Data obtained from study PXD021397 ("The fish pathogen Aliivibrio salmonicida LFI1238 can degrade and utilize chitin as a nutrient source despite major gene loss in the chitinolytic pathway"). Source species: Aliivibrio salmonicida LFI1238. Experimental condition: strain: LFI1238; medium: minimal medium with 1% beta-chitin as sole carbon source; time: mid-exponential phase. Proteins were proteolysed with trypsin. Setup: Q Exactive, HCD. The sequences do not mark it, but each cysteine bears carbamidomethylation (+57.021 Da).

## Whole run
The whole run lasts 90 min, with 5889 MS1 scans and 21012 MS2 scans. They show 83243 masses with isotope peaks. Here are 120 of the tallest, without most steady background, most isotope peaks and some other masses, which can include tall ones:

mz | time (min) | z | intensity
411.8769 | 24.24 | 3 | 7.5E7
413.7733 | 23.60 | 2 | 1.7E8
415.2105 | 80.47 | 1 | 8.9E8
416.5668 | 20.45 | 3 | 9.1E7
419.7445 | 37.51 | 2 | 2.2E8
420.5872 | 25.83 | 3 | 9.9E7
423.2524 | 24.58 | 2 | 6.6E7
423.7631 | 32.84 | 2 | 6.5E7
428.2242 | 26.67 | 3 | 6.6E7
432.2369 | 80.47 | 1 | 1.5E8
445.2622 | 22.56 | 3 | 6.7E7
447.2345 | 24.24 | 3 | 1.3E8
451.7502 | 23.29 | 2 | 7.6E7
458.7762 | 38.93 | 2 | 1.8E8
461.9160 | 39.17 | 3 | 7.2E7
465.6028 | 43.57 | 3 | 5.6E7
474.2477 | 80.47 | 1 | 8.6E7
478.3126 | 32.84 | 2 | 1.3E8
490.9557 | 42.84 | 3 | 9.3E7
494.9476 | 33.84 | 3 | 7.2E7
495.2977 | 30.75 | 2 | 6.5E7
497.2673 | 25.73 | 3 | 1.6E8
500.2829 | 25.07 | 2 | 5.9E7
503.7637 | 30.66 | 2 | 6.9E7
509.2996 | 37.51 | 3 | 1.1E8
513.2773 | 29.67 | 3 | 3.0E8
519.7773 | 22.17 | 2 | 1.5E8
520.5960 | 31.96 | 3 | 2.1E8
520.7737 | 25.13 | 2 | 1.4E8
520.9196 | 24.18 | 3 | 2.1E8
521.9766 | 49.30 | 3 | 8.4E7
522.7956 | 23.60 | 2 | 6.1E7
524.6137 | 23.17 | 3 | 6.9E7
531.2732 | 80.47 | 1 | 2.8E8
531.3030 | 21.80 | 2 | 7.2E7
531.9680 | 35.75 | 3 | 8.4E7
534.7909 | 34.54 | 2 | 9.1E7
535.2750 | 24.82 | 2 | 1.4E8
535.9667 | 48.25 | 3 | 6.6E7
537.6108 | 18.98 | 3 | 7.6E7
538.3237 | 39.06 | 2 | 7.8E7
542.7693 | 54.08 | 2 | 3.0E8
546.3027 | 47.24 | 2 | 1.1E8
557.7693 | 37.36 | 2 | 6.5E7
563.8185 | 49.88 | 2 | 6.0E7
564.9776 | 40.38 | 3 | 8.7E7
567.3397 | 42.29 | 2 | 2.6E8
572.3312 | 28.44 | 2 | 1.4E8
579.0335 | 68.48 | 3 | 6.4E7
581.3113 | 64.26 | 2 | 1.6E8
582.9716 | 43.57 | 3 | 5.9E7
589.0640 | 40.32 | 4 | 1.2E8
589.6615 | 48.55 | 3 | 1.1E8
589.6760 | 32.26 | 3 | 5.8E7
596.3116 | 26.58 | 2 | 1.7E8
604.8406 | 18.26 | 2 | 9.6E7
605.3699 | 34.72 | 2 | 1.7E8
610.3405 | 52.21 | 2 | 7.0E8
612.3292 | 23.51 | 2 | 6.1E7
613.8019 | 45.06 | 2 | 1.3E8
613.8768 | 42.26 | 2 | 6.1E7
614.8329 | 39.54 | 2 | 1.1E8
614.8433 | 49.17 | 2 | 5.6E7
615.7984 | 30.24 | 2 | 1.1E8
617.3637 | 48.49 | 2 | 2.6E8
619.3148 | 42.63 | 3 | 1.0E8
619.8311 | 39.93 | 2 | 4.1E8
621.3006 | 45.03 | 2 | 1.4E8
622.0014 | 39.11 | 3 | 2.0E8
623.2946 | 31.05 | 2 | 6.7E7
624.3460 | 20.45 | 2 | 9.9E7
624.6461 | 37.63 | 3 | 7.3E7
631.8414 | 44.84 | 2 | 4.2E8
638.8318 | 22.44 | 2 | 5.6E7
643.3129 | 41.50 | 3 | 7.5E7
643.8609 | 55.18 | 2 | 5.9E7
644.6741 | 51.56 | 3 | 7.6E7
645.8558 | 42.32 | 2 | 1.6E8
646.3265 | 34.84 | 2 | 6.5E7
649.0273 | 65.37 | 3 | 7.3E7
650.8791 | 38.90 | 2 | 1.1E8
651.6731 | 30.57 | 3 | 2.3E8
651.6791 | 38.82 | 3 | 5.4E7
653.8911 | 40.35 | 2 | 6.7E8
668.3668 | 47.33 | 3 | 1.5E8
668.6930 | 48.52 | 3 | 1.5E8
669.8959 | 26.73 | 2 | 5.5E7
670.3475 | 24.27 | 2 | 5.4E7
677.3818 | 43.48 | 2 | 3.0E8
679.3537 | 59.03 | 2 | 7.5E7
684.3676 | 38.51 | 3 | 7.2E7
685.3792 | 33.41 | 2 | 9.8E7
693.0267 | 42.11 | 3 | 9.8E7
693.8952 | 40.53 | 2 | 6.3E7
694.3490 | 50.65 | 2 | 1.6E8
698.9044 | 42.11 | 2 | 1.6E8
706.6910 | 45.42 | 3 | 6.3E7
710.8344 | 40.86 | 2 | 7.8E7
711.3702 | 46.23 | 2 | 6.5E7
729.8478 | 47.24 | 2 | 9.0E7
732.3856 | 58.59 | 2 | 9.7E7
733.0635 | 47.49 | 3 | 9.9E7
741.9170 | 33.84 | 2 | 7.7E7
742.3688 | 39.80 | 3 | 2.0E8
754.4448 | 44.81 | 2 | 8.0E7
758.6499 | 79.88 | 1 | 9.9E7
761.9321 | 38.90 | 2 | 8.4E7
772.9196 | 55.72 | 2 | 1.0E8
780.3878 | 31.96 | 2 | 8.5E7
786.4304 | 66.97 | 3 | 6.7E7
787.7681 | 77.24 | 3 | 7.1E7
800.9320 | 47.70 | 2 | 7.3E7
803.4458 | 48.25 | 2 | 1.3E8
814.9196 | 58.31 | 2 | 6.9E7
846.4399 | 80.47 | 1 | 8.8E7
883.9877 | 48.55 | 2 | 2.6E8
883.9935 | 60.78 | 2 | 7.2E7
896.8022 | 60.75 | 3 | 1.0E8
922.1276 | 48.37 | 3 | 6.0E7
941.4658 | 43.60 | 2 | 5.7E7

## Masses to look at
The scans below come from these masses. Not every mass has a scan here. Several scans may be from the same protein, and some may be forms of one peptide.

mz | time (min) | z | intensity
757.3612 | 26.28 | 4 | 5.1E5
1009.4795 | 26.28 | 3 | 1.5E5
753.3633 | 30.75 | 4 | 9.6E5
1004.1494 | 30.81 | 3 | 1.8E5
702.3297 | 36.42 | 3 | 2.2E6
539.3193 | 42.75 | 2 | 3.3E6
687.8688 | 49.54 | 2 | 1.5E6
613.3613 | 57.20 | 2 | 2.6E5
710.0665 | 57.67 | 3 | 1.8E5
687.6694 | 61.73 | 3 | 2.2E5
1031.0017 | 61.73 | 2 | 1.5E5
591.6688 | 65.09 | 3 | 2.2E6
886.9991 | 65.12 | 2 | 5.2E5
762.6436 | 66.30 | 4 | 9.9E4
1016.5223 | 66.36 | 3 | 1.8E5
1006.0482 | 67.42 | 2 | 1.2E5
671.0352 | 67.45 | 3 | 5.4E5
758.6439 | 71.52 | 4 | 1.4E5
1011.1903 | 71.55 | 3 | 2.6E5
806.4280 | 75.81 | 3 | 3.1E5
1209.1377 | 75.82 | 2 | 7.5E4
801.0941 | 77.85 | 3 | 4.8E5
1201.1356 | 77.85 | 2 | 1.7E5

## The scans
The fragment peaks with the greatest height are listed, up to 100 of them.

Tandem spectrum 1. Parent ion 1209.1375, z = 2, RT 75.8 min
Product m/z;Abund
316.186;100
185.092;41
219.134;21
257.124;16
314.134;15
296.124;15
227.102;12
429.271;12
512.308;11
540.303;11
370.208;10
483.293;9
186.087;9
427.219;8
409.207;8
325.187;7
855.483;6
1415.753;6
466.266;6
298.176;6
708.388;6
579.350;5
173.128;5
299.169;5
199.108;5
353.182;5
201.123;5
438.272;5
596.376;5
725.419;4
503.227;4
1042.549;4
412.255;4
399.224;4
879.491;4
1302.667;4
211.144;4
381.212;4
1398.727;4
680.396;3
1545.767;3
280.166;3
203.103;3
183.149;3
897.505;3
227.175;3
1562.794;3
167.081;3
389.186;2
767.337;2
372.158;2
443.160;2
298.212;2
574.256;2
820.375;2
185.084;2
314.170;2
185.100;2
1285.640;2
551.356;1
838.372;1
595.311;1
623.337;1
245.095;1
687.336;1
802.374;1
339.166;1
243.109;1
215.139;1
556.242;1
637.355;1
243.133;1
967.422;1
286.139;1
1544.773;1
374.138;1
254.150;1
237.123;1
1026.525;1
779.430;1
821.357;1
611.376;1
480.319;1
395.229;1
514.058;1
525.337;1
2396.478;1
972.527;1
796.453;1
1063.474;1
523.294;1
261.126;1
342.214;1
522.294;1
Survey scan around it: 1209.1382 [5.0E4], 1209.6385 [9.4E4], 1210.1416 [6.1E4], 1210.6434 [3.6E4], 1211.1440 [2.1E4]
Top hit: ANALLLEATYNQLM[Oxidation]PESLLPSI (confidence 0.98)
From: Histidine ammonia-lyase (hutH, B6ERX8)
Ion assignments: 219.13 (y2+); 316.19 (y3+); 429.27 (y4+); 855.48 (y8+); 186.09 (b2+); 257.12 (b3+); 370.21 (b4+); 483.29 (b5+); 596.38 (b6+); 725.42 (b7+); 796.45 (b8+); 897.51 (b9+); 1302.67 (b12+); 1415.75 (b13+); 1562.79 (b14+); 201.12 (y2-H2O+); 298.18 (y3-H2O+); 611.38 (y6-H2O+); 353.18 (b4-NH3+); 466.27 (b5-NH3+); 579.35 (b6-NH3+); 708.39 (b7-NH3+); 779.43 (b8-NH3+); 879.49 (b9-H2O+); 1042.55 (b10-H2O+); 1285.64 (b12-NH3+); 1398.73 (b13-NH3+); 1544.77 (b14-H2O+); 1545.77 (b14-NH3+); 342.21 (a4+); 167.08 (int. PS-H2O); 183.15 (int. LP-CO); 185.09 (int. PS); 199.11 (int. PE-CO); 211.14 (int. LP); 215.14 (int. LE-CO); 227.10 (int. PE); 227.18 (int. LL); 243.11 (int. NQ); 243.13 (int. LE); 245.10 (int. M[Oxidation]P); 261.13 (int. LM[Oxidation]); 296.12 (int. PES-H2O); 298.21 (int. ALL); 299.17 (int. NAL); 314.13 (int. PES); 314.17 (int. LEA); 374.14 (int. M[Oxidation]PE); 389.19 (int. QLM[Oxidation]); 412.26 (int. NALL); 427.22 (int. PESL); 503.23 (int. NQLM[Oxidation]); 540.30 (int. PESLL); 637.36 (int. PESLLP)

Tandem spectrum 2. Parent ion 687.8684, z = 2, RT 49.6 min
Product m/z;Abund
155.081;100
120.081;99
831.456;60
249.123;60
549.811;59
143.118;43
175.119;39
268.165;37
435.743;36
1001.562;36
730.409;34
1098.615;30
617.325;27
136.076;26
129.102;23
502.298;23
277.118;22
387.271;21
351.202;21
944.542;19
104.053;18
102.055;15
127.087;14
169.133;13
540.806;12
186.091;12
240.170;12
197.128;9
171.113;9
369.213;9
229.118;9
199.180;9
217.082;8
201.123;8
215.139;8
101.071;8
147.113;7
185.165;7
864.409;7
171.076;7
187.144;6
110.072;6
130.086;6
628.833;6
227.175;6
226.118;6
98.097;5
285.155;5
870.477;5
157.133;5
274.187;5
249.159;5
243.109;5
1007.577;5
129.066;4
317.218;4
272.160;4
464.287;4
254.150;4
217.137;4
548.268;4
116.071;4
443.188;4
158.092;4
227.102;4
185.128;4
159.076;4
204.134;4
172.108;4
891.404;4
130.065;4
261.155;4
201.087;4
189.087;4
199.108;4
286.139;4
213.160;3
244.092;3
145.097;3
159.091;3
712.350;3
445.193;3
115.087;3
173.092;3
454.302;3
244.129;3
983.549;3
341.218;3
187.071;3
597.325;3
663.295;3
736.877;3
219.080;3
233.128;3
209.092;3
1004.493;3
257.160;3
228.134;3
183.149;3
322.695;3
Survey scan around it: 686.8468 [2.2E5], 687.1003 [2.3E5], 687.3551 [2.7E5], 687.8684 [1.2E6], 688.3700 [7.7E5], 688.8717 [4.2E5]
Top hit: FEPGLTLDDLVR (confidence 0.99)
From: Flagellar P-ring protein (flgI, B6EJG1)
Ion assignments: 175.12 (y1+); 274.19 (y2+); 387.27 (y3+); 502.30 (y4+); 617.33 (y5+); 730.41 (y6+); 831.46 (y7+); 944.54 (y8+); 1001.56 (y9+); 1098.62 (y10+); 549.81 (y10++); 277.12 (b2+); 158.09 (y1-NH3+); 257.16 (y2-NH3+); 983.55 (y9-H2O+); 540.81 (y10-H2O++); 249.12 (a2+); 127.09 (int. PG-CO); 143.12 (int. GL-CO); 155.08 (int. PG); 171.11 (int. GL); 185.17 (int. LV-CO); 187.14 (int. LT-CO); 197.13 (int. LT-H2O); 199.11 (int. EP-CO); 201.12 (int. LD-CO); 209.09 (int. EP-H2O); 213.16 (int. LV); 215.14 (int. LT); 227.10 (int. EP); 229.12 (int. LD); 254.15 (int. GLT-H2O); 268.17 (int. PGL); 272.16 (int. GLT); 369.21 (int. PGLT); 445.19 (int. TLDD); 597.33 (int. PGLTLD); 102.06 (imm E); 120.08 (imm F)

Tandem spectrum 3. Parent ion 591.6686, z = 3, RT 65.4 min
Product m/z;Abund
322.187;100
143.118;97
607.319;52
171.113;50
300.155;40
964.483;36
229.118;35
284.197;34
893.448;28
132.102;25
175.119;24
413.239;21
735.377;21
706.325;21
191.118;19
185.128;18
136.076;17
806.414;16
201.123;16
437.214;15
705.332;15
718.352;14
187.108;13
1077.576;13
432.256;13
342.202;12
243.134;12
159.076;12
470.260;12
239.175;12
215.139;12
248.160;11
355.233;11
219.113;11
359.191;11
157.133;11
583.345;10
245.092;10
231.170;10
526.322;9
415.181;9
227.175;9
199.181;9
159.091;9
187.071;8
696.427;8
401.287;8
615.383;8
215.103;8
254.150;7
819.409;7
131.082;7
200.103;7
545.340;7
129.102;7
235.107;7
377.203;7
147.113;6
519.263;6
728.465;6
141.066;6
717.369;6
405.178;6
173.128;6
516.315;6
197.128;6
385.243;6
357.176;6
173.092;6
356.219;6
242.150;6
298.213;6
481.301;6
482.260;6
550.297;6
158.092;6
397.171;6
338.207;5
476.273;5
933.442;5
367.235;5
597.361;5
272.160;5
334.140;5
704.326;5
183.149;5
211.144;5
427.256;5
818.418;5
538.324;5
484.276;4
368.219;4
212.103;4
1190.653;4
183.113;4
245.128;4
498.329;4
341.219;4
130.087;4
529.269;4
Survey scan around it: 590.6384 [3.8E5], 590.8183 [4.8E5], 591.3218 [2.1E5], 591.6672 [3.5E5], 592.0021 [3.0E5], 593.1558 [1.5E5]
Top hit: GILAVELLASAQGLDFR (confidence 0.99)
From: Histidine ammonia-lyase (hutH, B6ERX8)
Ion assignments: 175.12 (y1+); 322.19 (y2+); 437.21 (y3+); 219.11 (y3++); 550.30 (y4+); 607.32 (y5+); 735.38 (y6+); 806.41 (y7+); 893.45 (y8+); 964.48 (y9+); 1077.58 (y10+); 1190.65 (y11+); 171.11 (b2+); 284.20 (b3+); 355.23 (b4+); 583.35 (b6+); 696.43 (b7+); 158.09 (y1-NH3+); 717.37 (y6-H2O+); 718.35 (y6-NH3+); 359.19 (y6-H2O++); 143.12 (a2+); 131.08 (int. AS-CO); 141.07 (int. AS-H2O); 157.13 (int. LA-CO); 159.08 (int. AS); 185.13 (int. LA); 199.18 (int. IL-CO); 200.10 (int. AQ); 201.12 (int. VE-CO); 215.14 (int. EL-CO); 227.18 (int. IL); 229.12 (int. VE); 243.13 (int. EL); 254.15 (int. LAS-H2O); 272.16 (int. LAS); 298.21 (int. ILA); 300.16 (int. AVE); 338.21 (int. ELL-H2O); 342.20 (int. VEL); 356.22 (int. ELL); 385.24 (int. LLAS); 413.24 (int. LAVE); 427.26 (int. ELLA)

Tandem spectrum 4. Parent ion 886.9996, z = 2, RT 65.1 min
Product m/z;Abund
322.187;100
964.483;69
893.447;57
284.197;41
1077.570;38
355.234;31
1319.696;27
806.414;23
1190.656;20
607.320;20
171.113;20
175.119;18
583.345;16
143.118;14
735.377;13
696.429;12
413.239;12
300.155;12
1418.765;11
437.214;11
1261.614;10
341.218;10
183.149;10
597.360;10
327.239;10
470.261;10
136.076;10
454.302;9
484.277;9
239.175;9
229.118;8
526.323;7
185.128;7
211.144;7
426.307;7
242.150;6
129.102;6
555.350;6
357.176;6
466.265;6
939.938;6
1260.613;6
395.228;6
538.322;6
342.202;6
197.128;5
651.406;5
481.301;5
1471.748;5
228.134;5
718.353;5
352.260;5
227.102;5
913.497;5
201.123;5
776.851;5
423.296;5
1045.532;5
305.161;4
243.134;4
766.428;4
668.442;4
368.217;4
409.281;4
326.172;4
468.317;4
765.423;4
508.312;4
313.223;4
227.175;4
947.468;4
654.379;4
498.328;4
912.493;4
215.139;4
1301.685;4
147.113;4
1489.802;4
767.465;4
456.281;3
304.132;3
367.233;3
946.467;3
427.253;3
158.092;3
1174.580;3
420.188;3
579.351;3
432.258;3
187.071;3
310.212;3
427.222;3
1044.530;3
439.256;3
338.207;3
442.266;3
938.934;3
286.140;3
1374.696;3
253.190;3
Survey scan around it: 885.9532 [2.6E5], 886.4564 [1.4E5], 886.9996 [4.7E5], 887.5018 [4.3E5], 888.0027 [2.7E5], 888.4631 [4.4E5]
Same neutral mass as scan 3, in a different charge state and at about the same time. Shared peaks include that scan's y3+, y5+, y6+, y7+, y8+, y9+, y10+ and y11+.
Top hit: GILAVELLASAQGLDFR (confidence 0.99)
From: Histidine ammonia-lyase (hutH, B6ERX8)
Ion assignments: 175.12 (y1+); 322.19 (y2+); 437.21 (y3+); 607.32 (y5+); 735.38 (y6+); 806.41 (y7+); 893.45 (y8+); 964.48 (y9+); 1077.57 (y10+); 1190.66 (y11+); 1319.70 (y12+); 1418.77 (y13+); 1489.80 (y14+); 171.11 (b2+); 284.20 (b3+); 355.23 (b4+); 454.30 (b5+); 583.35 (b6+); 696.43 (b7+); 158.09 (y1-NH3+); 305.16 (y2-NH3+); 420.19 (y3-NH3+); 718.35 (y6-NH3+); 946.47 (y9-H2O+); 1301.69 (y12-H2O+); 143.12 (a2+); 327.24 (a4+); 426.31 (a5+); 555.35 (a6+); 185.13 (int. LA); 201.12 (int. VE-CO); 215.14 (int. EL-CO); 227.18 (int. IL); 229.12 (int. VE); 243.13 (int. EL); 286.14 (int. GLD); 300.16 (int. AVE); 342.20 (int. VEL); 413.24 (int. LAVE); 427.25 (int. ELLA); 947.47 (y9-H2O+ isotope)

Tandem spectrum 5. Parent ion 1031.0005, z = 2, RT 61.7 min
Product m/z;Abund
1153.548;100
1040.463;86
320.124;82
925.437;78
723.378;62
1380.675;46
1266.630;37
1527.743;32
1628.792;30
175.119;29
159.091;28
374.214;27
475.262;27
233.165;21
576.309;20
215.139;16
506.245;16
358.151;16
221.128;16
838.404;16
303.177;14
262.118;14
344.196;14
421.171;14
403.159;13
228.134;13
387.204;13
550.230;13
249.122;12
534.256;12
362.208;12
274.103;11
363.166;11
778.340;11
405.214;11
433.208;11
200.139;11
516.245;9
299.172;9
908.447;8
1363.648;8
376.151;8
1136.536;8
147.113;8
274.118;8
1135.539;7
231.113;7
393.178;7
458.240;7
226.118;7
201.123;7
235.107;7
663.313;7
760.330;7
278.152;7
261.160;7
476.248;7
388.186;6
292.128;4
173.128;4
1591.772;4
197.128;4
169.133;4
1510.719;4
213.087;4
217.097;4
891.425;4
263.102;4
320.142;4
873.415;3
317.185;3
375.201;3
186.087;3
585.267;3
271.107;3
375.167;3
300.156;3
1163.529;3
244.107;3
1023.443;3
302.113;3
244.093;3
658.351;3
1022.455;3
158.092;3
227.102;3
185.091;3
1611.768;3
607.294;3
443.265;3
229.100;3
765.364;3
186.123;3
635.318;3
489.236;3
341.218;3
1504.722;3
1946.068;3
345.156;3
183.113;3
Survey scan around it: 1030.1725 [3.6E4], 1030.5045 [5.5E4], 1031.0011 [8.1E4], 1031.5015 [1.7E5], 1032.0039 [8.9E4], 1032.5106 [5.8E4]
Top hit: GDFITFNLLDSDFTTAQR (confidence 0.99)
From: Flagellar P-ring protein (flgI, B6EJG1)
Ion assignments: 175.12 (y1+); 303.18 (y2+); 374.21 (y3+); 475.26 (y4+); 576.31 (y5+); 723.38 (y6+); 838.40 (y7+); 925.44 (y8+); 1040.46 (y9+); 1153.55 (y10+); 1266.63 (y11+); 1380.68 (y12+); 1527.74 (y13+); 1628.79 (y14+); 320.12 (b3+); 433.21 (b4+); 534.26 (b5+); 908.45 (b8+); 158.09 (y1-NH3+); 458.24 (y4-NH3+); 1022.46 (y9-H2O+); 1023.44 (y9-NH3+); 1135.54 (y10-H2O+); 1363.65 (y12-NH3+); 1510.72 (y13-NH3+); 1611.77 (y14-NH3+); 302.11 (b3-H2O+); 516.25 (b5-H2O+); 663.31 (b6-H2O+); 778.34 (b7-NH3+); 891.43 (b8-NH3+); 292.13 (a3+); 405.21 (a4+); 197.13 (int. IT-H2O); 200.14 (int. NL-CO); 215.14 (int. IT); 221.13 (int. TF-CO); 228.13 (int. NL); 231.11 (int. TF-H2O); 233.17 (int. FI-CO); 235.11 (int. DF-CO); 249.12 (int. TF); 261.16 (int. FI); 262.12 (int. FN); 263.10 (int. DF); 341.22 (int. NLL); 344.20 (int. FIT-H2O); 345.16 (int. TFN-H2O); 362.21 (int. FIT); 363.17 (int. TFN); 375.20 (int. FNL); 476.25 (int. ITFN); 1136.54 (y10-H2O+ isotope)

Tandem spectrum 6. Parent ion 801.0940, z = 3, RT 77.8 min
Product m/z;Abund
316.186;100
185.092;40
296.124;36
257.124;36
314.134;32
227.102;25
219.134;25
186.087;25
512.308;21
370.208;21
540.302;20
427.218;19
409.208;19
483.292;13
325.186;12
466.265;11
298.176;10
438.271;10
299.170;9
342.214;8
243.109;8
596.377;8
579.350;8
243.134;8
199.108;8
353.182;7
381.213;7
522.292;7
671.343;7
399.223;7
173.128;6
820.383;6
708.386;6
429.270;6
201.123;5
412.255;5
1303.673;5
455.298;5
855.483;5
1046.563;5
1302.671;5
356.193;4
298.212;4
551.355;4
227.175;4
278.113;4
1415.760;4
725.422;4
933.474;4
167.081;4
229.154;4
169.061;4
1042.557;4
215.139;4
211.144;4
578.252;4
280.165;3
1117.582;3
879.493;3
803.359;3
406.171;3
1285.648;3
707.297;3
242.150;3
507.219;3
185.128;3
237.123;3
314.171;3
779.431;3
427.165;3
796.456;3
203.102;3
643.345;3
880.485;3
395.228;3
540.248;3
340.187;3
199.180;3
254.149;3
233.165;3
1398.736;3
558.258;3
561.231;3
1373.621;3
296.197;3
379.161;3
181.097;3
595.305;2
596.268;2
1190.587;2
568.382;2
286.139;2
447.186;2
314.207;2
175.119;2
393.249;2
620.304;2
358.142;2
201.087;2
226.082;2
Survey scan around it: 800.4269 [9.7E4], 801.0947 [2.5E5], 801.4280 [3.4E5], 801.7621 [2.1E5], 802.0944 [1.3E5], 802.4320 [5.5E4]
Relative to scan 1, this peptide measures about 16.00 Da lighter. Recurring here: scan 1's b7+, b8+, b12+, b13+, y2+, y3+, y4+ and y8+.
Top hit: ANALLLEATYNQLMPESLLPSI (confidence 0.98)
From: Histidine ammonia-lyase (hutH, B6ERX8)
Ion assignments: 219.13 (y2+); 316.19 (y3+); 429.27 (y4+); 855.48 (y8+); 186.09 (b2+); 257.12 (b3+); 370.21 (b4+); 483.29 (b5+); 596.38 (b6+); 725.42 (b7+); 796.46 (b8+); 1302.67 (b12+); 1415.76 (b13+); 201.12 (y2-H2O+); 298.18 (y3-H2O+); 169.06 (b2-NH3+); 353.18 (b4-NH3+); 466.27 (b5-NH3+); 579.35 (b6-NH3+); 708.39 (b7-NH3+); 779.43 (b8-NH3+); 879.49 (b9-H2O+); 880.49 (b9-NH3+); 1042.56 (b10-H2O+); 1285.65 (b12-NH3+); 1398.74 (b13-NH3+); 342.21 (a4+); 455.30 (a5+); 568.38 (a6+); 167.08 (int. PS-H2O); 185.09 (int. PS); 185.13 (int. AL); 199.11 (int. PE-CO); 199.18 (int. LL-CO); 201.09 (int. EA); 211.14 (int. LP); 215.14 (int. LE-CO); 227.10 (int. PE); 227.18 (int. LL); 242.15 (int. QL); 243.11 (int. NQ); 243.13 (int. LE); 278.11 (int. YN); 296.12 (int. PES-H2O); 296.20 (int. SLL-H2O); 298.21 (int. ALL); 299.17 (int. NAL); 314.13 (int. PES); 314.17 (int. LEA); 314.21 (int. SLL); 356.19 (int. NQL); 358.14 (int. MPE); 379.16 (int. TYN); 406.17 (int. YNQ); 412.26 (int. NALL); 427.22 (int. PESL); 507.22 (int. TYNQ); 540.30 (int. PESLL); 1303.67 (b12+ isotope)

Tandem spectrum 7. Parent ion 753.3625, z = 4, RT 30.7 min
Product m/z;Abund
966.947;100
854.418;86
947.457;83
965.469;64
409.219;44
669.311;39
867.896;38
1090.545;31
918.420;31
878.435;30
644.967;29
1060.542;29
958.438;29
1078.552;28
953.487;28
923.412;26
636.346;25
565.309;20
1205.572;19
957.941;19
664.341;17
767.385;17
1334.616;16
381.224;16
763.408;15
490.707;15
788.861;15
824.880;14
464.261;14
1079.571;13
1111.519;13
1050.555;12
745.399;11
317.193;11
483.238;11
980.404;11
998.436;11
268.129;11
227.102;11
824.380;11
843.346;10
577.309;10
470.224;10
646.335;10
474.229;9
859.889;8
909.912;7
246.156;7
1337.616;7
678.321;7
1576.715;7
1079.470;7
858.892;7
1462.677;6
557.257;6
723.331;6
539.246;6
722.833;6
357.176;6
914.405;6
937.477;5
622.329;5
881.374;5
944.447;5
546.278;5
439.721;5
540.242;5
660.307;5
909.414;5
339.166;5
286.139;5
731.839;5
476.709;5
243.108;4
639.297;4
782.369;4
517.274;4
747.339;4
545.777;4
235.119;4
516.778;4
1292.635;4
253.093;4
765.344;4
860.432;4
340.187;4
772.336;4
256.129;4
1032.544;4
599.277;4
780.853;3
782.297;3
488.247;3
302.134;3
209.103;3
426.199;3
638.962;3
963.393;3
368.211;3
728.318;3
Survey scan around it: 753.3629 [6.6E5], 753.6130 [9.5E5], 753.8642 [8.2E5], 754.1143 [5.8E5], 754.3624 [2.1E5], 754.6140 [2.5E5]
Top hit: SLAHPASVDSLPTSANQEDHVSMATFAAR (confidence 0.99)
From: Histidine ammonia-lyase (hutH, B6ERX8)
Ion assignments: 246.16 (y2+); 317.19 (y3+); 464.26 (y4+); 565.31 (y5+); 636.35 (y6+); 767.39 (y7+); 854.42 (y8+); 953.49 (y9+); 1090.55 (y10+); 545.78 (y10++); 1205.57 (y11+); 1334.62 (y12+); 1462.68 (y13+); 731.84 (y13++); 1576.72 (y14+); 788.86 (y14++); 824.38 (y15++); 867.90 (y16++); 918.42 (y17++); 966.95 (y18++); 644.97 (y18+++); 409.22 (b4+); 577.31 (b6+); 664.34 (b7+); 763.41 (b8+); 878.44 (b9+); 439.72 (b9++); 965.47 (b10+); 483.24 (b10++); 1078.55 (b11+); 722.83 (y13-H2O++); 723.33 (y13-NH3++); 858.89 (y16-H2O++); 909.41 (y17-H2O++); 909.91 (y17-NH3++); 957.94 (y18-H2O++); 958.44 (y18-NH3++); 646.34 (b7-H2O+); 745.40 (b8-H2O+); 860.43 (b9-H2O+); 947.46 (b10-H2O+); 474.23 (b10-H2O++); 1060.54 (b11-H2O+); 381.22 (a4+); 937.48 (a10+); 1050.56 (a11+); 209.10 (int. AH); 235.12 (int. HP); 243.11 (int. NQ); 253.09 (int. DH); 256.13 (int. PAS); 268.13 (int. PTS-H2O); 286.14 (int. PTS); 302.13 (int. SVD); 357.18 (int. PTSA); 470.22 (int. PASVD); 557.26 (int. PASVDS); 599.28 (int. PTSANQ); 546.28 (y10++ isotope); 824.88 (y15++ isotope)

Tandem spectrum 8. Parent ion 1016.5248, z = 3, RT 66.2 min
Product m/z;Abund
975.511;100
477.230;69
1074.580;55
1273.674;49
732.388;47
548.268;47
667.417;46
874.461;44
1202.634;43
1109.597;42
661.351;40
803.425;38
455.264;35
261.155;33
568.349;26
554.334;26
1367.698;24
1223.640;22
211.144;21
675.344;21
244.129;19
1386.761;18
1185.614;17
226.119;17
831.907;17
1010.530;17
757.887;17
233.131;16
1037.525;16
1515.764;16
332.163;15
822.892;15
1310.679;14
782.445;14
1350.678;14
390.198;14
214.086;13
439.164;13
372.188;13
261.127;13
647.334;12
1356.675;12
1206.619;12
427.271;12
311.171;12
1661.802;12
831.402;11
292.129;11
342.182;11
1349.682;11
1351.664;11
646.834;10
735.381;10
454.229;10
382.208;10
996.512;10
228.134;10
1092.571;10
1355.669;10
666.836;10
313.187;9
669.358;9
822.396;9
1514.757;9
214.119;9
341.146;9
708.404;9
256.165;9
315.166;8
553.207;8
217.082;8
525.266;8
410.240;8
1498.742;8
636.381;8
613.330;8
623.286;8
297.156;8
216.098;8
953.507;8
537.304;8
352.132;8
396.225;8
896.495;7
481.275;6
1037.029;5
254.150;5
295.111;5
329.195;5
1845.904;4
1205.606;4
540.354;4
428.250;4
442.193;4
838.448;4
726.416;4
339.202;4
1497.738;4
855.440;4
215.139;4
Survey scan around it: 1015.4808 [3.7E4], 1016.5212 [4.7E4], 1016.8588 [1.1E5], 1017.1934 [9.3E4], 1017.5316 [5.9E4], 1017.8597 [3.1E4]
Top hit: LPPFLVDNGGVNSGFM[Oxidation]IAQVTAAALASENK (confidence 0.95)
From: Histidine ammonia-lyase (hutH, B6ERX8)
Ion assignments: 261.16 (y2+); 390.20 (y3+); 477.23 (y4+); 548.27 (y5+); 661.35 (y6+); 732.39 (y7+); 803.43 (y8+); 874.46 (y9+); 975.51 (y10+); 1074.58 (y11+); 1202.63 (y12+); 1273.67 (y13+); 1386.76 (y14+); 211.14 (b2+); 455.26 (b4+); 568.35 (b5+); 667.42 (b6+); 782.45 (b7+); 896.50 (b8+); 953.51 (b9+); 1010.53 (b10+); 1109.60 (b11+); 1223.64 (b12+); 1310.68 (b13+); 1367.70 (b14+); 1514.76 (b15+); 1661.80 (b16+); 1845.90 (b18+); 244.13 (y2-NH3+); 372.19 (y3-H2O+); 1185.61 (y12-NH3+); 1092.57 (b11-NH3+); 1206.62 (b12-NH3+); 1349.68 (b14-H2O+); 1350.68 (b14-NH3+); 1497.74 (b15-NH3+); 427.27 (a4+); 540.35 (a5+); 214.12 (int. VN); 217.08 (int. SE); 228.13 (int. QV); 233.13 (int. M[Oxidation]I-CO); 256.17 (int. AAL); 261.13 (int. M[Oxidation]I); 292.13 (int. SGF); 295.11 (int. FM[Oxidation]); 313.19 (int. IAQ); 315.17 (int. TAAA); 332.16 (int. M[Oxidation]IA); 342.18 (int. PPF); 352.13 (int. GFM[Oxidation]); 439.16 (int. SGFM[Oxidation]); 554.33 (int. PPFLV); 669.36 (int. PPFLVD); 1515.76 (b15+ isotope)

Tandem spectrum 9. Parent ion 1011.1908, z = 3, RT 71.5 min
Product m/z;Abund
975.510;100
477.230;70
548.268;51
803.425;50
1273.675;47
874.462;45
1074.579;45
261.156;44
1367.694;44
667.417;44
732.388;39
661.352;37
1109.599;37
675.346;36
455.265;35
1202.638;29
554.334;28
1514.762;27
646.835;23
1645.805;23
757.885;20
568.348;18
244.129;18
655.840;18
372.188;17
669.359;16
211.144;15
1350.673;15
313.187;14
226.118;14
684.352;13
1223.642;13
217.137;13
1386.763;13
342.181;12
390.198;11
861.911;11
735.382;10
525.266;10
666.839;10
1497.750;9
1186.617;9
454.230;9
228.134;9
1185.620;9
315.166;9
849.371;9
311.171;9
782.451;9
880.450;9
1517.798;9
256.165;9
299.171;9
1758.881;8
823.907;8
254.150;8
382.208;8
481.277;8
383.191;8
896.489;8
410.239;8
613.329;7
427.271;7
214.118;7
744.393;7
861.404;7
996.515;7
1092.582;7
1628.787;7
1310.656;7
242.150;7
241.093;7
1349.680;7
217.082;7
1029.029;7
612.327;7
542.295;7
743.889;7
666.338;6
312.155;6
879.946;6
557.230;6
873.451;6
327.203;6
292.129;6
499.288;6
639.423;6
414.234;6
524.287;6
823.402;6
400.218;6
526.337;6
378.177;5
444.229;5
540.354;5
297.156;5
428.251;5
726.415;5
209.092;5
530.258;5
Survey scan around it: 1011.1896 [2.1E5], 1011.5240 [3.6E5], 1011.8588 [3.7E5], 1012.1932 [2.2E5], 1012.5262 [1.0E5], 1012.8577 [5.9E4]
Compared with scan 8, this peptide measures about 16.00 Da lighter. Recurring here: that scan's y7+, y8+, y9+, y10+, y11+, y12+, y13+ and y14+. Shifted by that mass: scan 8's b16+ to 1645.81.
Top hit: LPPFLVDNGGVNSGFMIAQVTAAALASENK (confidence 0.85) or PLPFLVDNGGVNSGFMIAQVTAAALASENK (confidence 0.15)
Two adjacent residues could be the other way round.
From: Histidine ammonia-lyase (hutH, B6ERX8)
Ion assignments under the best match: 261.16 (y2+); 390.20 (y3+); 477.23 (y4+); 548.27 (y5+); 661.35 (y6+); 732.39 (y7+); 803.43 (y8+); 874.46 (y9+); 975.51 (y10+); 1074.58 (y11+); 1202.64 (y12+); 1273.68 (y13+); 1386.76 (y14+); 1517.80 (y15+); 211.14 (b2+); 455.27 (b4+); 568.35 (b5+); 667.42 (b6+); 782.45 (b7+); 896.49 (b8+); 1109.60 (b11+); 1223.64 (b12+); 1367.69 (b14+); 1514.76 (b15+); 1645.81 (b16+); 1758.88 (b17+); 244.13 (y2-NH3+); 372.19 (y3-H2O+); 530.26 (y5-H2O+); 1185.62 (y12-NH3+); 1349.68 (b14-H2O+); 1350.67 (b14-NH3+); 1497.75 (b15-NH3+); 1628.79 (b16-NH3+); 427.27 (a4+); 540.35 (a5+); 639.42 (a6+); 214.12 (int. VN); 217.08 (int. SE); 228.13 (int. QV); 256.17 (int. AAL); 292.13 (int. SGF); 299.17 (int. AQV); 313.19 (int. IAQ); 315.17 (int. TAAA); 327.20 (int. AAAL); 342.18 (int. PPF); 400.22 (int. AQVT); 444.23 (int. MIAQ); 554.33 (int. PPFLV); 669.36 (int. PPFLVD); 1186.62 (y12-NH3+ isotope)

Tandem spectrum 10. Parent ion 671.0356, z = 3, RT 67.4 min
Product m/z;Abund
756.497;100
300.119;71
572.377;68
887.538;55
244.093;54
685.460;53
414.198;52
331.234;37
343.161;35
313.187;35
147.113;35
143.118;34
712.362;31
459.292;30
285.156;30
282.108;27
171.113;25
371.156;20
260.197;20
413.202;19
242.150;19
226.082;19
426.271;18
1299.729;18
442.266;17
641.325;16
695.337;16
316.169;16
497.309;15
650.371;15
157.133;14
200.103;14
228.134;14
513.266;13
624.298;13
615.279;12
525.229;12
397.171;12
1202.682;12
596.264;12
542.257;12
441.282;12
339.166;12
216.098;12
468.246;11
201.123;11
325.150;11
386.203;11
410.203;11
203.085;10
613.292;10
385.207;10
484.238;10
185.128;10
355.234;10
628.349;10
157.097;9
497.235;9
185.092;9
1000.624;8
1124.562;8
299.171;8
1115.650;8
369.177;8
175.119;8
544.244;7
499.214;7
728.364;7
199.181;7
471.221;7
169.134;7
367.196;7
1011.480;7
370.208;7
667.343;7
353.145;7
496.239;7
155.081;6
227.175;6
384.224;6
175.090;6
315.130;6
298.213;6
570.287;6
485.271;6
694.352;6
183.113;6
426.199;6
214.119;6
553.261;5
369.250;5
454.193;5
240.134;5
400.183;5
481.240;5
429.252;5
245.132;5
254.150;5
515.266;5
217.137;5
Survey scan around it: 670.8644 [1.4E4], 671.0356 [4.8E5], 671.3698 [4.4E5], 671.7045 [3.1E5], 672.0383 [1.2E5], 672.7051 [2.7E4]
Top hit: AVNEVGAAPSDLMAILQALK (confidence 0.99)
From: Flagellar P-ring protein (flgI, B6EJG1)
Ion assignments: 147.11 (y1+); 260.20 (y2+); 331.23 (y3+); 459.29 (y4+); 572.38 (y5+); 685.46 (y6+); 756.50 (y7+); 887.54 (y8+); 1000.62 (y9+); 1115.65 (y10+); 1202.68 (y11+); 1299.73 (y12+); 650.37 (y12++); 171.11 (b2+); 285.16 (b3+); 414.20 (b4+); 513.27 (b5+); 570.29 (b6+); 641.33 (b7+); 712.36 (b8+); 1011.48 (b11+); 1124.56 (b12+); 441.28 (y4-H2O+); 442.27 (y4-NH3+); 397.17 (b4-NH3+); 496.24 (b5-NH3+); 553.26 (b6-NH3+); 624.30 (b7-NH3+); 694.35 (b8-H2O+); 695.34 (b8-NH3+); 143.12 (a2+); 386.20 (a4+); 485.27 (a5+); 157.10 (int. VG); 157.13 (int. AI-CO); 175.09 (int. MA-CO); 185.09 (int. PS); 185.13 (int. AI); 199.18 (int. IL-CO); 200.10 (int. QA); 203.09 (int. MA); 214.12 (int. VN); 216.10 (int. NE-CO); 217.14 (int. LM-CO); 226.08 (int. NE-H2O); 227.18 (int. IL); 228.13 (int. VGA); 240.13 (int. AAP); 242.15 (int. LQ); 244.09 (int. NE); 245.13 (int. LM); 282.11 (int. PSD-H2O); 298.21 (int. AIL); 299.17 (int. VGAA); 300.12 (int. PSD); 313.19 (int. LQA); 316.17 (int. LMA); 325.15 (int. VNE-H2O); 343.16 (int. VNE); 355.23 (int. ILQ); 371.16 (int. APSD); 400.18 (int. NEVG); 413.20 (int. PSDL); 426.27 (int. AILQ); 429.25 (int. LMAI); 544.24 (int. PSDLM); 615.28 (int. PSDLMA)

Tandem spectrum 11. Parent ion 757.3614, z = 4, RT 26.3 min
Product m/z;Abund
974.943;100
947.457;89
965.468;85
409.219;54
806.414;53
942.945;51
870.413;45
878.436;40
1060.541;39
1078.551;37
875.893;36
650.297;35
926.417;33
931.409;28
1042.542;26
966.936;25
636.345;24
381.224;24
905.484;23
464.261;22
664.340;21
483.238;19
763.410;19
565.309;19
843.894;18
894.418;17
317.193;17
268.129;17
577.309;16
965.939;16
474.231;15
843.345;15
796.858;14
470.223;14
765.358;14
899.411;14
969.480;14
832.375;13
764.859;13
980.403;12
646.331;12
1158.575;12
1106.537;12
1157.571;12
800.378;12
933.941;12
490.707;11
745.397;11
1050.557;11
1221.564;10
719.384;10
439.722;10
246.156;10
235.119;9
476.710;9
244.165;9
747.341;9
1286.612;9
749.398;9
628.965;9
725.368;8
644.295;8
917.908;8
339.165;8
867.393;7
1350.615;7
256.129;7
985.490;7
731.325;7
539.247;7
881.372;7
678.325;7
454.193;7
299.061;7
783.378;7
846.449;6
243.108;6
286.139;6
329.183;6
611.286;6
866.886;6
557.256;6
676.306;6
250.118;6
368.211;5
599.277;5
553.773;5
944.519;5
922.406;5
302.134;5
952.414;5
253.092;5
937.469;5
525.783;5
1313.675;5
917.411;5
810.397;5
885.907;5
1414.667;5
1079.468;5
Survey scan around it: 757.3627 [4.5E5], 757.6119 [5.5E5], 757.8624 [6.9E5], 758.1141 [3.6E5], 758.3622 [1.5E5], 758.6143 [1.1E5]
Relative to scan 7, this peptide measures about 16.00 Da heavier. Recurring here: scan 7's b10+, b10++, b11+, y2+, y3+, y4+, y5+ and y6+. Moved by the same mass, divided by the ion's charge: scan 7's y7+ to 783.38, y8+ to 870.41, y9+ to 969.48, y10+ to 1106.54, y10++ to 553.77.
Top hit: SLAHPASVDSLPTSANQEDHVSM[Oxidation]ATFAAR (confidence 0.99)
From: Histidine ammonia-lyase (hutH, B6ERX8)
Ion assignments: 246.16 (y2+); 317.19 (y3+); 464.26 (y4+); 565.31 (y5+); 636.35 (y6+); 783.38 (y7+); 870.41 (y8+); 969.48 (y9+); 1106.54 (y10+); 553.77 (y10++); 1221.56 (y11+); 611.29 (y11++); 1350.62 (y12+); 796.86 (y14++); 832.38 (y15++); 875.89 (y16++); 926.42 (y17++); 974.94 (y18++); 650.30 (y18+++); 409.22 (b4+); 577.31 (b6+); 664.34 (b7+); 763.41 (b8+); 878.44 (b9+); 439.72 (b9++); 965.47 (b10+); 483.24 (b10++); 1078.55 (b11+); 719.38 (y7-CH4SO+); 806.41 (y8-CH4SO+); 905.48 (y9-CH4SO+); 1042.54 (y10-CH4SO+); 1157.57 (y11-CH4SO+); 1286.61 (y12-CH4SO+); 1414.67 (y13-CH4SO+); 731.33 (y13-NH3++); 764.86 (y14-CH4SO++); 800.38 (y15-CH4SO++); 843.89 (y16-CH4SO++); 866.89 (y16-H2O++); 894.42 (y17-CH4SO++); 917.41 (y17-H2O++); 917.91 (y17-NH3++); 942.95 (y18-CH4SO++); 965.94 (y18-H2O++); 646.33 (b7-H2O+); 745.40 (b8-H2O+); 947.46 (b10-H2O+); 474.23 (b10-H2O++); 1060.54 (b11-H2O+); 244.17 (a3+); 381.22 (a4+); 937.47 (a10+); 1050.56 (a11+); 235.12 (int. HP); 243.11 (int. NQ); 253.09 (int. DH); 256.13 (int. PAS); 268.13 (int. PTS-H2O); 286.14 (int. PTS); 302.13 (int. SVD); 470.22 (int. PASVD); 557.26 (int. PASVDS); 599.28 (int. PTSANQ); 765.36 (y14-CH4SO++ isotope); 867.39 (y16-H2O++ isotope); 1158.58 (y11-CH4SO+ isotope)

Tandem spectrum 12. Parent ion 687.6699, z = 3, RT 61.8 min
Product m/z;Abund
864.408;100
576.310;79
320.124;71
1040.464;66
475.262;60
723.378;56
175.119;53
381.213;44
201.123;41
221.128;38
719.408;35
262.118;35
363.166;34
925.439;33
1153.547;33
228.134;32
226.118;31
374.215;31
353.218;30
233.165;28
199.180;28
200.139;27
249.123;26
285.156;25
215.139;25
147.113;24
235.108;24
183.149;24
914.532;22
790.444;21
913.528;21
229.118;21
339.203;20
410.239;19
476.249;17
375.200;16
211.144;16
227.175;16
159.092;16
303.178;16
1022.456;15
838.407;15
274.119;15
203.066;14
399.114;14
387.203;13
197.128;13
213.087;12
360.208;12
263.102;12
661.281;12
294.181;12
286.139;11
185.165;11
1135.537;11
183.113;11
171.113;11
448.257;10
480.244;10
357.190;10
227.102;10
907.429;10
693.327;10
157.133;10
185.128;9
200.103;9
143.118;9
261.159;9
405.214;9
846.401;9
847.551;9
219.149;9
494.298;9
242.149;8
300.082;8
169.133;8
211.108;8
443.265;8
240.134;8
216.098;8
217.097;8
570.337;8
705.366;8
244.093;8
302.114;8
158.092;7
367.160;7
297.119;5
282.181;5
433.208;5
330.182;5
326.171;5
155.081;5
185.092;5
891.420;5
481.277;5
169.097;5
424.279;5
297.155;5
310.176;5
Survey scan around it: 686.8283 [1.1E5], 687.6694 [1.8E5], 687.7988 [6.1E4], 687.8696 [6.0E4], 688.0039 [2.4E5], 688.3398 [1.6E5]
Same neutral mass as scan 5, at another charge and at about the same time. The peaks in common include that scan's y3+, y4+, y5+, y6+, y7+, y8+, y9+ and y10+.
Top hit: GDFITFNLLDSDFTTAQR (confidence 0.99)
From: Flagellar P-ring protein (flgI, B6EJG1)
Ion assignments: 175.12 (y1+); 303.18 (y2+); 374.22 (y3+); 475.26 (y4+); 576.31 (y5+); 723.38 (y6+); 838.41 (y7+); 925.44 (y8+); 1040.46 (y9+); 1153.55 (y10+); 320.12 (b3+); 433.21 (b4+); 158.09 (y1-NH3+); 357.19 (y3-NH3+); 705.37 (y6-H2O+); 907.43 (y8-H2O+); 1022.46 (y9-H2O+); 1135.54 (y10-H2O+); 302.11 (b3-H2O+); 891.42 (b8-NH3+); 405.21 (a4+); 363.17 (int. TFN); 375.20 (int. FNL); 476.25 (int. ITFN)

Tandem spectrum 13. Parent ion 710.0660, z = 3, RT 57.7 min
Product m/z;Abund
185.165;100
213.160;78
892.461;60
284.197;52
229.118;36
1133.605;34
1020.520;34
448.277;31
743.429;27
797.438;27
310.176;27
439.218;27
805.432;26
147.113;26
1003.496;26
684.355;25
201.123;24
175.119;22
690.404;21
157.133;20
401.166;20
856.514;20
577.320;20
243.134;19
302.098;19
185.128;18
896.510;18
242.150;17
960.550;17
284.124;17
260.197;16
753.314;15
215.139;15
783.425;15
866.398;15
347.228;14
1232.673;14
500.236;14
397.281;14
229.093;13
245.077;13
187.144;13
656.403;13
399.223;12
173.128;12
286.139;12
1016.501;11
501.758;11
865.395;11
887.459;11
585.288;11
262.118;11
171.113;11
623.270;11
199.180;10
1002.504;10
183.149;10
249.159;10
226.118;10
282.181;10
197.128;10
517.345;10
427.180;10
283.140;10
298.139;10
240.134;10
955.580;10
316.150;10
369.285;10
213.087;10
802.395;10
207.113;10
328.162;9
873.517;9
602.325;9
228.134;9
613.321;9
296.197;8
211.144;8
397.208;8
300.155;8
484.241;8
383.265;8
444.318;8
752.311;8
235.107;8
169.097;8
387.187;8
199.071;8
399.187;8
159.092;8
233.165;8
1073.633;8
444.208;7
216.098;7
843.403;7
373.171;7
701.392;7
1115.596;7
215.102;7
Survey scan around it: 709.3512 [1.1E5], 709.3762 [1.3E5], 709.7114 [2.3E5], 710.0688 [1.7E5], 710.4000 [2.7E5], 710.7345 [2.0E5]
Top hit: VIAIVDEGVVLQSDIETSLK (confidence 0.99)
From: Chaperone SurA (surA, B6EL50)
Ion assignments: 147.11 (y1+); 260.20 (y2+); 347.23 (y3+); 448.28 (y4+); 577.32 (y5+); 690.40 (y6+); 805.43 (y7+); 892.46 (y8+); 1020.52 (y9+); 1133.61 (y10+); 1232.67 (y11+); 213.16 (b2+); 284.20 (b3+); 397.28 (b4+); 797.44 (b8+); 896.51 (b9+); 1002.50 (y9-H2O+); 1003.50 (y9-NH3+); 501.76 (y9-H2O++); 1115.60 (y10-H2O+); 185.17 (a2+); 369.29 (a4+); 286.14 (int. EGV); 298.14 (int. SDI-H2O); 302.10 (int. DEG); 316.15 (int. SDI); 399.22 (int. AIVD); 401.17 (int. VDEG); 444.21 (int. LQSD)

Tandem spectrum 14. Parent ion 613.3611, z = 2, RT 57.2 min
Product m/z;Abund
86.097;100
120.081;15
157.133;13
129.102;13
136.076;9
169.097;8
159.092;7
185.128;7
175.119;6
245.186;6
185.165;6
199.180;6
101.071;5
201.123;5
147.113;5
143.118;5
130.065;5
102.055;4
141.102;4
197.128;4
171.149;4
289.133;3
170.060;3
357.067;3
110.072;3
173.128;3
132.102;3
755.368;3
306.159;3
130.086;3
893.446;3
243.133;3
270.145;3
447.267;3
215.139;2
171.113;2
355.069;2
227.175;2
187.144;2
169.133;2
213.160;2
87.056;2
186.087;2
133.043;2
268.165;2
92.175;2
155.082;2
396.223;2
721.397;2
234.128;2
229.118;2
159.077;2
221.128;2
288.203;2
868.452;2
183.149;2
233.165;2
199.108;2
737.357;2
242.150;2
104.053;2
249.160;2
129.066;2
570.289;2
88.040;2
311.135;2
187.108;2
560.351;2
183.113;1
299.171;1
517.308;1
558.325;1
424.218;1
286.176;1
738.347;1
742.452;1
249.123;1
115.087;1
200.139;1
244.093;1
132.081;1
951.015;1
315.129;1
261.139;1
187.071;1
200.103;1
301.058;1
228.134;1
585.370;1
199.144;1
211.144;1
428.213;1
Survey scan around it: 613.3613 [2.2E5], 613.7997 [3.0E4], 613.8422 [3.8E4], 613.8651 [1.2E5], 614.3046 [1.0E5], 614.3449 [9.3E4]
Top hit: QAGAIEGQLIII (confidence 0.99)
From: Flagellar P-ring protein (flgI, B6EJG1)
Ion assignments: 132.10 (y1+); 245.19 (y2+); 200.10 (b2+); 570.29 (b6+); 755.37 (b8+); 868.45 (b9+); 227.18 (y2-H2O+); 311.14 (b4-NH3+); 424.22 (b5-NH3+); 737.36 (b8-H2O+); 738.35 (b8-NH3+); 101.07 (a1+); 242.15 (int. GAI); 299.17 (int. GQL); 315.13 (int. EGQ); 428.21 (int. IEGQ); 86.10 (imm L/I); 102.06 (imm E)

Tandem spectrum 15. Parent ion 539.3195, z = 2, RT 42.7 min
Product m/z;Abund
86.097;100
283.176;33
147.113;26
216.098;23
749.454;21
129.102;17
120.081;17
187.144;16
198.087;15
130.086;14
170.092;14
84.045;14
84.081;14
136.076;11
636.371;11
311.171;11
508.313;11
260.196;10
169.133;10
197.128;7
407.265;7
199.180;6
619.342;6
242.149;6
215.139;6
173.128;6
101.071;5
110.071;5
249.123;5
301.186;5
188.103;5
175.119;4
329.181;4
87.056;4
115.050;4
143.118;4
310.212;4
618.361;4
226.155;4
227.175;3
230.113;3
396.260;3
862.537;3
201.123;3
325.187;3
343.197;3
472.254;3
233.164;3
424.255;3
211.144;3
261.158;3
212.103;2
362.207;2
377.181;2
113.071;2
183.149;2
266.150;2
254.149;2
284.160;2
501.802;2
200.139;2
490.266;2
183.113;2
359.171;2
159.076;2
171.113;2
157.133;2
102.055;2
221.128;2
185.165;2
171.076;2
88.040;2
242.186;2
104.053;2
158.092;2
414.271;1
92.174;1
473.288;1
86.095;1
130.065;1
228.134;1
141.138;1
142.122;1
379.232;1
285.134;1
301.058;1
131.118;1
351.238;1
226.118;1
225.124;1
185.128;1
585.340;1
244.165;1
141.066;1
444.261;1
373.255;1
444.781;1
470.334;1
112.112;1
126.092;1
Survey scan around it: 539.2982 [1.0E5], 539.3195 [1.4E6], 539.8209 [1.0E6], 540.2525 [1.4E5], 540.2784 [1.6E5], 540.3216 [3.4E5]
Top hit: GGTLLQTFLK (confidence 0.99)
From: Flagellar P-ring protein (flgI, B6EJG1)
Ion assignments: 147.11 (y1+); 260.20 (y2+); 407.27 (y3+); 508.31 (y4+); 636.37 (y5+); 749.45 (y6+); 862.54 (y7+); 115.05 (b2+); 216.10 (b3+); 329.18 (b4+); 129.10 (y1-H2O+); 130.09 (y1-NH3+); 242.19 (y2-H2O+); 618.36 (y5-H2O+); 619.34 (y5-NH3+); 473.29 (y8-H2O++); 501.80 (y9-H2O++); 198.09 (b3-H2O+); 311.17 (b4-H2O+); 424.26 (b5-H2O+); 87.06 (a2+); 188.10 (a3+); 301.19 (a4+); 141.07 (int. GT-H2O); 159.08 (int. GT); 187.14 (int. TL-CO); 197.13 (int. TL-H2O); 199.18 (int. LL-CO); 212.10 (int. QT-H2O); 215.14 (int. TL); 221.13 (int. TF-CO); 227.18 (int. LL); 230.11 (int. QT); 233.16 (int. FL-CO); 242.15 (int. LQ); 249.12 (int. TF); 261.16 (int. FL); 325.19 (int. LQT-H2O); 343.20 (int. LQT); 359.17 (int. QTF-H2O); 362.21 (int. TFL); 377.18 (int. QTF); 490.27 (int. LQTF); 84.05 (imm Q-NH3); 84.08 (imm K-NH3); 86.10 (imm L/I); 101.07 (imm Q); 120.08 (imm F)

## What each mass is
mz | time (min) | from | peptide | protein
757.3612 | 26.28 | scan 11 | SLAHPASVDSLPTSANQEDHVSM[Oxidation]ATFAAR | hutH
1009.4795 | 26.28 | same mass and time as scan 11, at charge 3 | SLAHPASVDSLPTSANQEDHVSM[Oxidation]ATFAAR | hutH
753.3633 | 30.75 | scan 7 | SLAHPASVDSLPTSANQEDHVSMATFAAR | hutH
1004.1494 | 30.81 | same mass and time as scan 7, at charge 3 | SLAHPASVDSLPTSANQEDHVSMATFAAR | hutH
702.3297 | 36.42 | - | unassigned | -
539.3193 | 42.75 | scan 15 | GGTLLQTFLK | flgI
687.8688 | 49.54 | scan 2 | FEPGLTLDDLVR | flgI
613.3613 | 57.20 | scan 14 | QAGAIEGQLIII | flgI
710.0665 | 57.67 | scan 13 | VIAIVDEGVVLQSDIETSLK | surA
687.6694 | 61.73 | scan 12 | GDFITFNLLDSDFTTAQR | flgI
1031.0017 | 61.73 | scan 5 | GDFITFNLLDSDFTTAQR | flgI
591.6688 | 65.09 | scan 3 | GILAVELLASAQGLDFR | hutH
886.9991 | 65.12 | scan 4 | GILAVELLASAQGLDFR | hutH
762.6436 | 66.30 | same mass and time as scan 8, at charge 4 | LPPFLVDNGGVNSGFM[Oxidation]IAQVTAAALASENK | hutH
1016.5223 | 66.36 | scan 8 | LPPFLVDNGGVNSGFM[Oxidation]IAQVTAAALASENK | hutH
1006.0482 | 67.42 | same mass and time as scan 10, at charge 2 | AVNEVGAAPSDLMAILQALK | flgI
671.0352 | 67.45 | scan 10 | AVNEVGAAPSDLMAILQALK | flgI
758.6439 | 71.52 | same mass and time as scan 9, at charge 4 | LPPFLVDNGGVNSGFMIAQVTAAALASENK | hutH
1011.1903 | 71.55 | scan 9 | LPPFLVDNGGVNSGFMIAQVTAAALASENK | hutH
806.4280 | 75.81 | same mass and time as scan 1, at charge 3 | ANALLLEATYNQLM[Oxidation]PESLLPSI | hutH
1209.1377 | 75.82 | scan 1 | ANALLLEATYNQLM[Oxidation]PESLLPSI | hutH
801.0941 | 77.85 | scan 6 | ANALLLEATYNQLMPESLLPSI | hutH
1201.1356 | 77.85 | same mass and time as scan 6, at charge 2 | ANALLLEATYNQLMPESLLPSI | hutH

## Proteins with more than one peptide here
- Scans 1, 3, 4, 6, 7, 8, 9 and 11: 4 peptides of Histidine ammonia-lyase (hutH, B6ERX8). These scans cover residues 368-426, 437-453 and 489-510 of its 510 residues.
- Scans 2, 5, 10, 12, 14 and 15: 5 peptides of Flagellar P-ring protein (flgI, B6EJG1). These scans cover residues 126-135, 191-208 and 330-373 of its 373 residues.